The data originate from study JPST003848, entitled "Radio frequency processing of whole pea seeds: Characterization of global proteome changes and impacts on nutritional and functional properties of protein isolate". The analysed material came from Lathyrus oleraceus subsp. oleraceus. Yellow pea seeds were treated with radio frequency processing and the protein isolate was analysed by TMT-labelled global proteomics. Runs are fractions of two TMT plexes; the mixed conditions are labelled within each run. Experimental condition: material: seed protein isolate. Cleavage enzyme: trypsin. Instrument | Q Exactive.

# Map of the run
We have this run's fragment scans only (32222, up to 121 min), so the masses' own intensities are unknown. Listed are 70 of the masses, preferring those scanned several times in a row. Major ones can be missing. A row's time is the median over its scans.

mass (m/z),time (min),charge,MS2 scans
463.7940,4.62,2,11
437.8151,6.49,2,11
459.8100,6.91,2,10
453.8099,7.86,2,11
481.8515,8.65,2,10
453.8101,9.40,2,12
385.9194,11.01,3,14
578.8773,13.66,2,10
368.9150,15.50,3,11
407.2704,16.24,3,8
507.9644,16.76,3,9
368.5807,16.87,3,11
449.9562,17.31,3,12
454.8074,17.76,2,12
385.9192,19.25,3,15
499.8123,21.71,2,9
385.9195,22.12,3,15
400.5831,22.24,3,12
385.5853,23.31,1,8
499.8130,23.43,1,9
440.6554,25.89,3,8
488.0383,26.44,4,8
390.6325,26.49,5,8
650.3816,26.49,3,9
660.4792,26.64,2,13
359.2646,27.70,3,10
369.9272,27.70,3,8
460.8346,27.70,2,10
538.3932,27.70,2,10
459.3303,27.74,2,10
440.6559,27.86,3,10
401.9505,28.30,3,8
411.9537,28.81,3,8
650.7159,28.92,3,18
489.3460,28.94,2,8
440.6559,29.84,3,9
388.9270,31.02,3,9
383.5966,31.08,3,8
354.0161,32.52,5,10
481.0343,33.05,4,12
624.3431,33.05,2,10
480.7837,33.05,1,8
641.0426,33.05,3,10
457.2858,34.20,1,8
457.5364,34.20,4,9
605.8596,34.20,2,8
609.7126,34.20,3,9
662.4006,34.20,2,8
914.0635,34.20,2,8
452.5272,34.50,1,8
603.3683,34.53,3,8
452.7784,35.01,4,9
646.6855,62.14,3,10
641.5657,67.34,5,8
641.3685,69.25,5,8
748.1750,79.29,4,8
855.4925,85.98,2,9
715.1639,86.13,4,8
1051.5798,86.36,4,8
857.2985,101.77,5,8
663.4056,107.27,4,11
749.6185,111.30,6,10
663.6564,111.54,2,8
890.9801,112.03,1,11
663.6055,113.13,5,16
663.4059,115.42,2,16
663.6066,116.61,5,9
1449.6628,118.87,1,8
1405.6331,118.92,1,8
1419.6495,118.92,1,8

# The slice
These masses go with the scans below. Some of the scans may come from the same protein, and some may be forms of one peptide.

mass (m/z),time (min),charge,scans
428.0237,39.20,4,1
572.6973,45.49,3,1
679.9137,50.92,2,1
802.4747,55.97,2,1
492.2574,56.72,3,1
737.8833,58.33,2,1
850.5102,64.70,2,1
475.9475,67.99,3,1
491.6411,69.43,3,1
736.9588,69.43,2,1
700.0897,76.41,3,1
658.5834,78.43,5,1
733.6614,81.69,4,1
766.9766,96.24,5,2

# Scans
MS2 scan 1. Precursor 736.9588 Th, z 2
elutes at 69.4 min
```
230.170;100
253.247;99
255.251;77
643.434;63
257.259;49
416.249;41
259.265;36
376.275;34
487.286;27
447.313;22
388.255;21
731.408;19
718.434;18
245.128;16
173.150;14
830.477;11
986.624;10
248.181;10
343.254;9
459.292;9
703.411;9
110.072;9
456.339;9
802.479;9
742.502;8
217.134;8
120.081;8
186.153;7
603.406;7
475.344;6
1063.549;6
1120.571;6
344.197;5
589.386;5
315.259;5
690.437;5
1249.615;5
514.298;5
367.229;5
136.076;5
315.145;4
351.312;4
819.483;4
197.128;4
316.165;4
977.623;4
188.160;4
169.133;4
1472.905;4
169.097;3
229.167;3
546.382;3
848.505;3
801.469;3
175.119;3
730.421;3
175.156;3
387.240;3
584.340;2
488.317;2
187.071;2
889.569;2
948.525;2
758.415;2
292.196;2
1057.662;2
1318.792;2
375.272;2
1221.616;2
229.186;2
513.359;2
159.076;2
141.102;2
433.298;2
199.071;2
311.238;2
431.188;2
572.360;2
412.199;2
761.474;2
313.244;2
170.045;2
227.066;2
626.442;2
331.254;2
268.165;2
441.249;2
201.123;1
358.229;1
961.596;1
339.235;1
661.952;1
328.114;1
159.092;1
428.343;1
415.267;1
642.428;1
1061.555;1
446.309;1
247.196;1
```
Peak assignments:
376.275 y1
447.313 y2
546.382 y3
643.434 y4
742.502 y5
889.569 y6
986.624 y7
1057.662 y8
416.249 b1
487.286 b2
584.340 b3
731.408 b4
830.477 b5
388.255 a1
459.292 a2
703.411 a4
802.479 a5
1472.905 parent
268.165 PVA internal
316.165 APF internal
344.197 PFV internal
441.249 PFVP internal
120.081 F immonium
159.092 W immonium
230.170 tag ion
Proposed peptide: [+229.1629]-WAPFVPVAK[+229.1629] [99%]
Probably mixed in: [+229.1629]-ILFDTEDGEISATNVK[+229.1629] (3+, m/z 737.41): b2 456.339, y2 475.344, y3 589.386, b3 603.406, y4 690.437, b4 718.434, y5 761.474, b5 819.483, y6 848.505, b6 948.525, b7 1063.549, b8 1120.571, b9 1249.615

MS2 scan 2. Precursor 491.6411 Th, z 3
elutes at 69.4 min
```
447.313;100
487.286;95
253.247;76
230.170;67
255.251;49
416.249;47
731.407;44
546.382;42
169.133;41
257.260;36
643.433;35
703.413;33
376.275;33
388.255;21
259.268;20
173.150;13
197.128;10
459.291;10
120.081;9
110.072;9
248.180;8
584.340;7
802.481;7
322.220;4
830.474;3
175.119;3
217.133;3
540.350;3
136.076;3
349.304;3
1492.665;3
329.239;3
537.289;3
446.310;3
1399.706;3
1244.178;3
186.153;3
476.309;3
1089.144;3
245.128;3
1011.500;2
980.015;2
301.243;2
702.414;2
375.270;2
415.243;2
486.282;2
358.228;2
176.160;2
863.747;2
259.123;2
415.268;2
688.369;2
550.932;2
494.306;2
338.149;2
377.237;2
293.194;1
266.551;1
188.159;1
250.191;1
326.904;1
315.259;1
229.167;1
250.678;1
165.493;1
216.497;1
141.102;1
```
The same neutral mass as scan 1, in a different charge state and at about the same time. The peaks in common include scan 1's b2, b3, b4, b5, y1, y2, y3 and y4.
Peak assignments:
376.275 y1
447.313 y2
546.382 y3
643.433 y4
322.220 y4++
416.249 b1
487.286 b2
584.340 b3
731.407 b4
830.474 b5
388.255 a1
459.291 a2
703.413 a4
802.481 a5
169.133 VP-CO internal
197.128 VP internal
217.133 PF-CO internal
245.128 PF internal
120.081 F immonium
230.170 tag ion
Proposed peptide: [+229.1629]-WAPFVPVAK[+229.1629] [99%]

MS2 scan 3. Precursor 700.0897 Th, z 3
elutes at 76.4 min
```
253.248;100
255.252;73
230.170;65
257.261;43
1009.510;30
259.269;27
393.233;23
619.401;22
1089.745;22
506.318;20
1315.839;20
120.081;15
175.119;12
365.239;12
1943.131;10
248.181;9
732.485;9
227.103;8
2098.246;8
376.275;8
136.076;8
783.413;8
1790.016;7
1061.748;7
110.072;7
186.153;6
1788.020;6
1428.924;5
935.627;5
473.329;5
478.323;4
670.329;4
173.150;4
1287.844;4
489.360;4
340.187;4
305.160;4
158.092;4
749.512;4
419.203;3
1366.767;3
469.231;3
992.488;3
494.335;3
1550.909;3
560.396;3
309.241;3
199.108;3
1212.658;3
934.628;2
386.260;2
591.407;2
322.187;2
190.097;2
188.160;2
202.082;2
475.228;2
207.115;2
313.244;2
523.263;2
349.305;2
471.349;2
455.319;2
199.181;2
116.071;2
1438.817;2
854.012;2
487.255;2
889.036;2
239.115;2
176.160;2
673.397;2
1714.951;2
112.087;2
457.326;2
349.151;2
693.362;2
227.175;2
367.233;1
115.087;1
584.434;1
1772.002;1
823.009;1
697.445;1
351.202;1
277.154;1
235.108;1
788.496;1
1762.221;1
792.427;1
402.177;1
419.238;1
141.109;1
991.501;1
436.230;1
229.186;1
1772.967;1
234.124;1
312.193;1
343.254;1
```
Peak assignments:
175.119 y1
322.187 y2
436.230 y3
523.263 y4
670.329 y5
783.413 y6
1009.510 y8
1366.767 y9
393.233 b1
506.318 b2
619.401 b3
732.485 b4
1089.745 b5
1315.839 b7
1428.924 b8
788.496 b9++
889.036 b11++
158.092 y1-NH3
305.160 y2-NH3
419.203 y3-NH3
991.501 y8-H2O
992.488 y8-NH3
823.009 b10-H2O++
365.239 a1
478.323 a2
591.407 a3
1061.748 a5
1287.844 a7
2098.246 parent
340.187 PEI internal
349.151 FSN internal
487.255 PEIF internal
584.434 LLK[+229.1629] internal
697.445 LK[+229.1629]PE internal
112.087 R-NH3 immonium
120.081 F immonium
136.076 Y immonium
230.170 tag ion
Proposed peptide: [+229.1629]-YLLLK[+229.1629]PEIFSNFR [99%]

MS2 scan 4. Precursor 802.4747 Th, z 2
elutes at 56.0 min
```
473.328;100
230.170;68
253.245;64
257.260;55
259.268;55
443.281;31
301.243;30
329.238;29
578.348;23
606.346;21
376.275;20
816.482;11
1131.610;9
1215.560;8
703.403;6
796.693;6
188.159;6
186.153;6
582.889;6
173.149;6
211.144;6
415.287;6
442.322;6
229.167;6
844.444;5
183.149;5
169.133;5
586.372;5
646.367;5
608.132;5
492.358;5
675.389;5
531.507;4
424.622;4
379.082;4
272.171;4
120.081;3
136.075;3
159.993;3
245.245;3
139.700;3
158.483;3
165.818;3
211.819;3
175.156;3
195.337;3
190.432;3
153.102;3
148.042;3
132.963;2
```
Peak assignments:
376.275 y1
473.328 y2
675.389 y4
329.238 b1
443.281 b2
606.346 b3
703.403 b4
816.482 b5
1131.610 b8
301.243 a1
415.287 a2
578.348 a3
183.149 PI-CO internal
211.144 PI internal
136.075 Y immonium
230.170 tag ion
Proposed peptide: [+229.1629]-VNYPIISDPK[+229.1629] [99%]

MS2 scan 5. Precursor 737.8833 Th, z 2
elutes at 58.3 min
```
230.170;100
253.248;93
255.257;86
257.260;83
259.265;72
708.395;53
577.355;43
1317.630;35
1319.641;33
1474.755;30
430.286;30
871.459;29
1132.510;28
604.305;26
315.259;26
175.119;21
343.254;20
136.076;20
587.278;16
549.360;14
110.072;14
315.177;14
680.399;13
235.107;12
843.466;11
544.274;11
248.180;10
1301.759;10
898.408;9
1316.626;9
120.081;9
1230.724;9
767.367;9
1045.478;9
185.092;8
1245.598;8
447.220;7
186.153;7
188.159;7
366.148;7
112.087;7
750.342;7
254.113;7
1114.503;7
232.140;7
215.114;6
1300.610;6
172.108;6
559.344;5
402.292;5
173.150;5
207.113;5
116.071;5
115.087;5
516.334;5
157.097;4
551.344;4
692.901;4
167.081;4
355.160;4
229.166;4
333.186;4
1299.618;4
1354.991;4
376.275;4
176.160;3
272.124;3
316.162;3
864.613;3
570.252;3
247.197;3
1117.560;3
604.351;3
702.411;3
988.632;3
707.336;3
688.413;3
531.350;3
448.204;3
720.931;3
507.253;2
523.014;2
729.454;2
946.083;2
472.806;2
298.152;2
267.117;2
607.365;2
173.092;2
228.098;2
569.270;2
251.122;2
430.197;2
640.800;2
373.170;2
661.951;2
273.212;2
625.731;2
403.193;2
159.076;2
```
Peak assignments:
175.119 y1
232.140 y2
333.186 y3
507.253 y5
604.305 y6
767.367 y7
898.408 y8
1045.478 y9
1132.510 y10
343.254 b1
430.286 b2
577.355 b3
708.395 b4
871.459 b5
215.114 y2-NH3
315.177 y3-H2O
316.162 y3-NH3
403.193 y4-NH3
587.278 y6-NH3
750.342 y7-NH3
1114.503 y10-H2O
559.344 b3-H2O
315.259 a1
402.292 a2
549.360 a3
680.399 a4
843.466 a5
1474.755 parent
254.113 PSS-H2O internal
272.124 PSS internal
366.148 SFM internal
373.170 PSST internal
430.197 PSSTG internal
112.087 R-NH3 immonium
120.081 F immonium
136.076 Y immonium
230.170 tag ion
Proposed peptide: [+229.1629]-LSFMYPSSTGR [99%]

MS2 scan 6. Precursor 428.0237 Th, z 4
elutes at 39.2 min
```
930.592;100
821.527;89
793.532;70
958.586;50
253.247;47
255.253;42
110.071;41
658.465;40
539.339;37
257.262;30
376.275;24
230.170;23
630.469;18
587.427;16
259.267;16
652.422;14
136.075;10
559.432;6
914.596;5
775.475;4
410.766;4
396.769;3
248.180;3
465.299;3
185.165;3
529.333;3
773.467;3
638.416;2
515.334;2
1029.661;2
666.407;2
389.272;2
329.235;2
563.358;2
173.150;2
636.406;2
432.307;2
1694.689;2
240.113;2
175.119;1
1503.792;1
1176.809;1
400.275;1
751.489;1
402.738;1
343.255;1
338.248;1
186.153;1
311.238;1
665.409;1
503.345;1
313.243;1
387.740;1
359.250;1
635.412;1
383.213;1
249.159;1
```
Peak assignments:
376.275 y1
539.339 y2
652.422 y3
751.489 y4
587.427 b1
658.465 b2
821.527 b3
958.586 b4
529.333 b5++
359.250 y1-NH3
559.432 a1
630.469 a2
793.532 a3
930.592 a4
110.071 H immonium
136.075 Y immonium
230.170 tag ion
Proposed peptide: [+229.1629]-K[+229.1629]AYHVLYK[+229.1629] [99%]

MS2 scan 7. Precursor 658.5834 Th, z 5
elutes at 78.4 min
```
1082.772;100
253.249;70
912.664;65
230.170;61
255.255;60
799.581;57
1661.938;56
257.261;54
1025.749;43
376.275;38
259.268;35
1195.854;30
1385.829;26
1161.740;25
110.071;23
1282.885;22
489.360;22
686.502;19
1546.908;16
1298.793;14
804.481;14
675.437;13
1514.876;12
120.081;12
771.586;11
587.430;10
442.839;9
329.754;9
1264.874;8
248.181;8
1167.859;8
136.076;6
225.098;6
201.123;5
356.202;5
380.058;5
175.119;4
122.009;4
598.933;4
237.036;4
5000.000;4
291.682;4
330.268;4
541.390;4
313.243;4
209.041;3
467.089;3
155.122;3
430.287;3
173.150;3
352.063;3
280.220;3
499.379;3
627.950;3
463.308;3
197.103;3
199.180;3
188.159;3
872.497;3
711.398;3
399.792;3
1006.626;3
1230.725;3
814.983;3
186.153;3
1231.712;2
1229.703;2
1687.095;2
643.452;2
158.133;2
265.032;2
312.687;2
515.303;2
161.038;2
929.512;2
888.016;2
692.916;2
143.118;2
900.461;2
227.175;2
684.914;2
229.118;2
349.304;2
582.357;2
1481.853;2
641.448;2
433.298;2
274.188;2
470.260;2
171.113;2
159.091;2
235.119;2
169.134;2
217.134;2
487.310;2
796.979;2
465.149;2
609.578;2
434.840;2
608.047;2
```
Peak assignments:
376.275 y1
489.360 y2
675.437 y3
804.481 y4
1161.740 y5
1298.793 y6
1385.829 y7
1514.876 y8
929.512 y11++
587.430 b1
686.502 b2
799.581 b3
912.664 b4
1025.749 b5
1082.772 b6
1195.854 b7
1282.885 b8
1546.908 b10
1661.938 b11
888.016 b12++
1264.874 b8-H2O
771.586 a3
1167.859 a7
143.118 LG-CO internal
171.113 LG internal
197.103 SH-CO internal
199.180 LL-CO internal
201.123 LS internal
209.041 SC[+45.9877]-CO internal
225.098 SH internal
227.175 LL internal
229.118 DL internal
237.036 SC[+45.9877] internal
265.032 C[+45.9877]D internal
352.063 SC[+45.9877]D internal
380.058 C[+45.9877]DD internal
465.149 LSC[+45.9877]D internal
467.089 SC[+45.9877]DD internal
487.310 K[+229.1629]E internal
582.357 SHK[+229.1629] internal
711.398 ESHK[+229.1629] internal
110.071 H immonium
159.091 W immonium
230.170 tag ion
Proposed peptide: [+229.1629]-K[+229.1629]VLLLGLSC[+45.9877]DDLESHK[+229.1629]EWIK[+229.1629] [90%]

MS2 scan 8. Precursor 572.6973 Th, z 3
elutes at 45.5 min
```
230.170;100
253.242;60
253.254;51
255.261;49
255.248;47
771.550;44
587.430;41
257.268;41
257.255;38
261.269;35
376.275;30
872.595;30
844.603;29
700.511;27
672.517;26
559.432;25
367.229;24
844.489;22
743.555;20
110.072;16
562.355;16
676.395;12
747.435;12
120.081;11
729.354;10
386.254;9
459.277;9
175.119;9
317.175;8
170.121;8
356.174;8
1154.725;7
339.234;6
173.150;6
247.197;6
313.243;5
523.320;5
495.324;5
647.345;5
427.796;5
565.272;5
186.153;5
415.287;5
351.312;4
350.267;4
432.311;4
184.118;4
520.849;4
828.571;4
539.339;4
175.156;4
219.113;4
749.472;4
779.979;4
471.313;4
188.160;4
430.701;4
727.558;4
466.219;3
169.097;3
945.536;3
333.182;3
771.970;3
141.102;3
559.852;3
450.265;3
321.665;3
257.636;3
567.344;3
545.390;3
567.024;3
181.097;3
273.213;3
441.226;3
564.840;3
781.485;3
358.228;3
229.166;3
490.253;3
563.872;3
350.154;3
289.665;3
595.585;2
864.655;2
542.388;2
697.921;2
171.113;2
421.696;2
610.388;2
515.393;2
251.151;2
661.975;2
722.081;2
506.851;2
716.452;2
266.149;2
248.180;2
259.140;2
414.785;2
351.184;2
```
Peak assignments:
376.275 y1
562.355 y2
676.395 y3
747.435 y4
844.489 y5
945.536 y6
587.430 b1
700.511 b2
771.550 b3
872.595 b4
520.849 b6++
1154.725 b7
427.796 b4-H2O++
559.432 a1
672.517 a2
743.555 a3
844.603 a4
567.024 parent-NH3+++
230.170 tag ion
Proposed peptide: [+229.1629]-K[+229.1629]IATPANWK[+229.1629] [99%]

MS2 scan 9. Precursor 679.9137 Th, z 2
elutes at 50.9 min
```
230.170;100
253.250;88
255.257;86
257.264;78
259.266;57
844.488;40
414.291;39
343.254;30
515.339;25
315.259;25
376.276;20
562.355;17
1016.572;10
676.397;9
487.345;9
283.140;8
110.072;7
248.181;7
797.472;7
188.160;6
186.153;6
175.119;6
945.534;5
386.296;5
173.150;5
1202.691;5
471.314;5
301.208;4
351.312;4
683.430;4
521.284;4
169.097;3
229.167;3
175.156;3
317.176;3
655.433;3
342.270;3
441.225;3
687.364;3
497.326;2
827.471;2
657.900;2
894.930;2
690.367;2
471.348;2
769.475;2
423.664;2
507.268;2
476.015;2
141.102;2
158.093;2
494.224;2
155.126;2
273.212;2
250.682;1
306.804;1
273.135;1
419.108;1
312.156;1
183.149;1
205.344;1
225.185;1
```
Compared with scan 8, the neutral mass is about 357.26 Da lighter. The peaks in common include scan 8's y1, y2, y3, y5 and y6. Shifted by that mass: scan 8's b2 to 343.254 (b1 here), b3 to 414.291 (b2 here), b4 to 515.339 (b3 here), b7 to 797.472 (b6 here).
Peak assignments:
376.276 y1
562.355 y2
676.397 y3
844.488 y5
945.534 y6
1016.572 y7
343.254 b1
414.291 b2
515.339 b3
683.430 b5
797.472 b6
497.326 b3-H2O
315.259 a1
386.296 a2
487.345 a3
655.433 a5
769.475 a6
283.140 PAN internal
230.170 tag ion
Proposed peptide: [+229.1629]-IATPANWK[+229.1629] [99%]

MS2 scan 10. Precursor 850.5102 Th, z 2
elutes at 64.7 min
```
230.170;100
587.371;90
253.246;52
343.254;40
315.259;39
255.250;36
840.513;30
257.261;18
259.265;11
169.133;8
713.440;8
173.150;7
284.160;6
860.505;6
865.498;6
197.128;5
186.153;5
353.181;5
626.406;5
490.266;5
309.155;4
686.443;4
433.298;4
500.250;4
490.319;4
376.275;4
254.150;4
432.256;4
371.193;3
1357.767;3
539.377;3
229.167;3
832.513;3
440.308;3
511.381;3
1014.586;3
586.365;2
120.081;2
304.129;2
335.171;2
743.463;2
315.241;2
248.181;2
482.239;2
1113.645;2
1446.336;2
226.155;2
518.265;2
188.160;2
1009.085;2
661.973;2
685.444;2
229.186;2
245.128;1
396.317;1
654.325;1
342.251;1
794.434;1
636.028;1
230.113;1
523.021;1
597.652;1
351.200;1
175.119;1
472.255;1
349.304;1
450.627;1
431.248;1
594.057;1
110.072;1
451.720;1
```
Peak assignments:
376.275 y1
433.298 y2
490.319 y3
587.371 y4
686.443 y5
743.463 y6
840.513 y7
1357.767 y12
343.254 b1
440.308 b2
539.377 b3
626.406 b4
713.440 b5
860.505 b6
1014.586 b8
1113.645 b9
315.259 a1
511.381 a3
685.444 a5
832.513 a6
169.133 PV-CO internal
197.128 PV internal
245.128 FP internal
254.150 PGV internal
284.160 PVS internal
351.200 PGVP internal
371.193 PVSS internal
518.265 PVSSF internal
120.081 F immonium
230.170 tag ion
Proposed peptide: [+229.1629]-IPVSSFPGVPGGK[+229.1629] [99%]

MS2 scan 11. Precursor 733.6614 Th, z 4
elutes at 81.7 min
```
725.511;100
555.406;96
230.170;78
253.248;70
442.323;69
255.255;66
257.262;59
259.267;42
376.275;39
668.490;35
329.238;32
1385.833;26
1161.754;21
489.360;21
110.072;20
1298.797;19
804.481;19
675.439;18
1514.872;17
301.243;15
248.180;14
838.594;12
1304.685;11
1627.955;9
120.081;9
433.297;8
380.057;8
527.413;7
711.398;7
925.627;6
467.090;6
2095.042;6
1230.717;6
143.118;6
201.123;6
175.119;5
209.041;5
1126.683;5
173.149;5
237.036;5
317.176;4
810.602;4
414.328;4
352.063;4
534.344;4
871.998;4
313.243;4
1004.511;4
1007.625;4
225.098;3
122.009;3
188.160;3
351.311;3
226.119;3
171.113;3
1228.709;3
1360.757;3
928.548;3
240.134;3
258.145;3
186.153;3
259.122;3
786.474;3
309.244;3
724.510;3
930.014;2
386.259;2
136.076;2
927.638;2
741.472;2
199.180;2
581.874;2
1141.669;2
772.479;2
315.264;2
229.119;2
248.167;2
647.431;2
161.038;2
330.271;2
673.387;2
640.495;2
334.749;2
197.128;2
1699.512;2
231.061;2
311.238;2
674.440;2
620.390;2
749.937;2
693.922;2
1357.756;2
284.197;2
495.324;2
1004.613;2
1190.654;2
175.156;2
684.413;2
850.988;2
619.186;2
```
Against scan 7, this peptide measures about 357.26 Da lighter. The peaks in common include that scan's y1, y2, y3, y4, y6, y7 and y8. Moved by the same mass: scan 7's b2 to 329.238 (b1 here), b3 to 442.323 (b2 here), b4 to 555.406 (b3 here), b5 to 668.490 (b4 here), b6 to 725.511 (b5 here).
Peak assignments:
376.275 y1
489.360 y2
675.439 y3
804.481 y4
1298.797 y6
1385.833 y7
1514.872 y8
1627.955 y9
871.998 y10++
329.238 b1
442.323 b2
555.406 b3
668.490 b4
725.511 b5
838.594 b6
925.627 b7
1304.685 b10
786.474 y4-H2O
684.413 y7-H2O++
301.243 a1
414.328 a2
527.413 a3
640.495 a4
810.602 a6
143.118 LG-CO internal
171.113 LG internal
201.123 LS internal
209.041 SC[+45.9877]-CO internal
225.098 SH internal
229.119 DL internal
231.061 DD internal
237.036 SC[+45.9877] internal
240.134 GLS-H2O internal
258.145 GLS internal
284.197 LLG internal
352.063 SC[+45.9877]D internal
380.057 C[+45.9877]DD internal
467.090 SC[+45.9877]DD internal
495.324 HK[+229.1629] internal
673.387 K[+229.1629]EW internal
711.398 ESHK[+229.1629] internal
110.072 H immonium
230.170 tag ion
Proposed peptide: [+229.1629]-VLLLGLSC[+45.9877]DDLESHK[+229.1629]EWIK[+229.1629] [90%]

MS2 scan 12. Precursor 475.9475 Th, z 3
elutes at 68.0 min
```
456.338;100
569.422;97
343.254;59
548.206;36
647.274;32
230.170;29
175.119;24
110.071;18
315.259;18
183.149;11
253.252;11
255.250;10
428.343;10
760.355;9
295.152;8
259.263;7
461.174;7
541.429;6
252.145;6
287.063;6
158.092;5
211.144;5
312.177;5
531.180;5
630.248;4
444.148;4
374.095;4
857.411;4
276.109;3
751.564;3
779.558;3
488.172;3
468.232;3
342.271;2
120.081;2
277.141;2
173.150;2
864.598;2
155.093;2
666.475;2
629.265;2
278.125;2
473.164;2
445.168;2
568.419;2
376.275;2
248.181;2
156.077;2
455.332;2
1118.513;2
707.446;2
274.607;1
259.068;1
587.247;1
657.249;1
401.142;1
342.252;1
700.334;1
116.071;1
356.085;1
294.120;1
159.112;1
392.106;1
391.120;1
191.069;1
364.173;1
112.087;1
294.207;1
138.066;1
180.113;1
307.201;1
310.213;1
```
Peak assignments:
175.119 y1
312.177 y2
461.174 y3
548.206 y4
274.607 y4++
647.274 y5
760.355 y6
857.411 y7
343.254 b1
456.338 b2
569.422 b3
666.475 b4
779.558 b5
158.092 y1-NH3
295.152 y2-NH3
444.148 y3-NH3
531.180 y4-NH3
629.265 y5-H2O
630.248 y5-NH3
315.259 a1
428.343 a2
541.429 a3
751.564 a5
183.149 LP-CO internal
211.144 LP internal
259.068 C[+45.9877]H-CO internal
287.063 C[+45.9877]H internal
310.213 PLV internal
356.085 SC[+45.9877]H-H2O internal
374.095 SC[+45.9877]H internal
473.164 VSC[+45.9877]H internal
110.071 H immonium
112.087 R-NH3 immonium
230.170 tag ion
Proposed peptide: [+229.1629]-LLLPLVSC[+45.9877]HR [90%]

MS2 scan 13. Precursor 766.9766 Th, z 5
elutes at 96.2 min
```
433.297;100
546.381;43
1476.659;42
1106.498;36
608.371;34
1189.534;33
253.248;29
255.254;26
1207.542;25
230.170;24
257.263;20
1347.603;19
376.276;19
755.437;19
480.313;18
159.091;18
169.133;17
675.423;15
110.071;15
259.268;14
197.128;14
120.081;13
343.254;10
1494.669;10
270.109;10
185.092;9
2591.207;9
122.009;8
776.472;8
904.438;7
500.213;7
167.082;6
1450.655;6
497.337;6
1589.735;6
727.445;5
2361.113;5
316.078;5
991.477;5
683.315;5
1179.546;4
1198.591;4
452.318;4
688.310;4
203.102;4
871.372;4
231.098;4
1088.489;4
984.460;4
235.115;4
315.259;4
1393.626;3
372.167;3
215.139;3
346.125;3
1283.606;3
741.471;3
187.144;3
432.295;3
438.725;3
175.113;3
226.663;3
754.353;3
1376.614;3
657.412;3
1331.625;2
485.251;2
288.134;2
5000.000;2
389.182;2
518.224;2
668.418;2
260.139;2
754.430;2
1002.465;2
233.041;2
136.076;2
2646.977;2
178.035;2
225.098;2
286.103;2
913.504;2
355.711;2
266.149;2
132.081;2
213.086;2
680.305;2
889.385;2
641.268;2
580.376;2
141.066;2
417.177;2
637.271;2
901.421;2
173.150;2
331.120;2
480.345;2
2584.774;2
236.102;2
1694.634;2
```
Peak assignments:
376.276 y1
433.297 y2
546.381 y3
675.423 y4
776.472 y5
343.254 b1
480.313 b2
608.371 b3
755.437 b4
904.438 b5
991.477 b6
1106.498 b7
1207.542 b8
1393.626 b9
1494.669 b10
2361.113 b18
657.412 y4-H2O
1088.489 b7-H2O
1189.534 b8-H2O
688.310 b9-H2O++
1476.659 b10-H2O
1589.735 b11-H2O
2591.207 b20-H2O
315.259 a1
452.318 a2
580.376 a3
727.445 a4
1179.546 a8
169.133 PV-CO internal
185.092 TT-H2O internal
187.144 TI-CO internal
197.128 PV internal
203.102 TT internal
213.086 TE-H2O internal
215.139 TI internal
225.098 SH internal
231.098 TE internal
260.139 TW-CO internal
270.109 PGD internal
288.134 TW internal
346.125 PVC[+45.9877] internal
372.167 FSH internal
389.182 TWT internal
417.177 PGDF internal
485.251 LFSH internal
518.224 PGDFT internal
110.071 H immonium
120.081 F immonium
159.091 W immonium
230.170 tag ion
Proposed peptide: [+229.1629]-LHQFC[+45.9877]SDTWTILFSHPGDFTPVC[+45.9877]TTELGK[+229.1629] [90%]

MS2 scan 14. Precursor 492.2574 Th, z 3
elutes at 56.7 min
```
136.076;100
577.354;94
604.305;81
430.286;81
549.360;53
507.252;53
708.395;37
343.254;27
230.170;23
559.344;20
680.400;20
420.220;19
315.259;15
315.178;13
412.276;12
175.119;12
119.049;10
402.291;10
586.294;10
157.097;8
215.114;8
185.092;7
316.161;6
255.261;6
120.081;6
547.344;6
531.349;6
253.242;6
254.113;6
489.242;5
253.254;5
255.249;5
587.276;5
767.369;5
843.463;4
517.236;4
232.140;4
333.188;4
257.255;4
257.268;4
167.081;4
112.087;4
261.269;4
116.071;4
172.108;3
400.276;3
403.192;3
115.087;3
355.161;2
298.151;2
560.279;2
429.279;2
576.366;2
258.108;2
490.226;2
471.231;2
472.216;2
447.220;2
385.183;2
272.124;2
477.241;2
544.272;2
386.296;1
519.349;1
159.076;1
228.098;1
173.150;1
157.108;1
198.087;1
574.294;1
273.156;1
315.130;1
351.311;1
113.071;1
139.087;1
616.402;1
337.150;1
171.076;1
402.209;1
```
Same neutral mass as scan 5, in a different charge state, but 2 min earlier. Shared peaks include that scan's b3, b4, y1, y2, y3, y5, y6 and y7.
Peak assignments:
175.119 y1
232.140 y2
333.188 y3
420.220 y4
507.252 y5
604.305 y6
767.369 y7
343.254 b1
430.286 b2
577.354 b3
708.395 b4
157.108 y1-H2O
215.114 y2-NH3
315.178 y3-H2O
316.161 y3-NH3
402.209 y4-H2O
403.192 y4-NH3
489.242 y5-H2O
490.226 y5-NH3
586.294 y6-H2O
587.276 y6-NH3
412.276 b2-H2O
559.344 b3-H2O
315.259 a1
402.291 a2
549.360 a3
680.400 a4
157.097 PS-CO internal
159.076 TG internal
167.081 PS-H2O internal
185.092 PS internal
254.113 PSS-H2O internal
272.124 PSS internal
112.087 R-NH3 immonium
120.081 F immonium
136.076 Y immonium
230.170 tag ion
Proposed peptide: [+229.1629]-LSFMYPSSTGR [99%]

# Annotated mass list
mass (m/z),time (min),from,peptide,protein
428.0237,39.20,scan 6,[+229.1629]-K[+229.1629]AYHVLYK[+229.1629],Annexin (A0A9D4YC37)
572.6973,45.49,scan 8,[+229.1629]-K[+229.1629]IATPANWK[+229.1629],thioredoxin-dependent peroxiredoxin (A0A9D4ZWX1)
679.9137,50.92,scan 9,[+229.1629]-IATPANWK[+229.1629],thioredoxin-dependent peroxiredoxin (A0A9D4ZWX1)
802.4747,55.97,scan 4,[+229.1629]-VNYPIISDPK[+229.1629],thioredoxin-dependent peroxiredoxin (A0A9D4ZWX1)
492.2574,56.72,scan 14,[+229.1629]-LSFMYPSSTGR,thioredoxin-dependent peroxiredoxin (A0A9D4ZWX1)
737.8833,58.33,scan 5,[+229.1629]-LSFMYPSSTGR,thioredoxin-dependent peroxiredoxin (A0A9D4ZWX1)
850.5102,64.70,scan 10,[+229.1629]-IPVSSFPGVPGGK[+229.1629],SNF1- protein kinase regulatory subunit gamma-1-like (A0A9D5BC72)
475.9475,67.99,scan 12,[+229.1629]-LLLPLVSC[+45.9877]HR,Annexin (A0A9D4YC37)
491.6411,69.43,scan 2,[+229.1629]-WAPFVPVAK[+229.1629],SNF1- protein kinase regulatory subunit gamma-1-like (A0A9D5BC72)
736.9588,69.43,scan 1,[+229.1629]-WAPFVPVAK[+229.1629],SNF1- protein kinase regulatory subunit gamma-1-like (A0A9D5BC72)
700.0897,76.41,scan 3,[+229.1629]-YLLLK[+229.1629]PEIFSNFR,SNF1- protein kinase regulatory subunit gamma-1-like (A0A9D5BC72)
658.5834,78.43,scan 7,[+229.1629]-K[+229.1629]VLLLGLSC[+45.9877]DDLESHK[+229.1629]EWIK[+229.1629],thioredoxin-dependent peroxiredoxin (A0A9D4ZWX1)
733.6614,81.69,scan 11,[+229.1629]-VLLLGLSC[+45.9877]DDLESHK[+229.1629]EWIK[+229.1629],thioredoxin-dependent peroxiredoxin (A0A9D4ZWX1)
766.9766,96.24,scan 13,[+229.1629]-LHQFC[+45.9877]SDTWTILFSHPGDFTPVC[+45.9877]TTELGK[+229.1629],thioredoxin-dependent peroxiredoxin (A0A9D4ZWX1)

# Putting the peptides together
- Scans 1, 2, 3 and 10: 3 peptides of SNF1- protein kinase regulatory subunit gamma-1-like (KIW84_023623, A0A9D5BC72). These scans cover residues 50-62, 220-228 and 345-357 of its 449 residues.
- Scans 4, 5, 7, 8, 9, 11, 13 and 14: 7 peptides of thioredoxin-dependent peroxiredoxin (KIW84_072235, A0A9D4ZWX1). These scans cover residues 34-62, 74-93, 104-113, 150-160 and 179-187 of its 228 residues.
- Scans 6 and 12: 2 peptides of Annexin (KIW84_022274, A0A9D4YC37). These scans cover residues 123-130 and 148-157 of its 316 residues.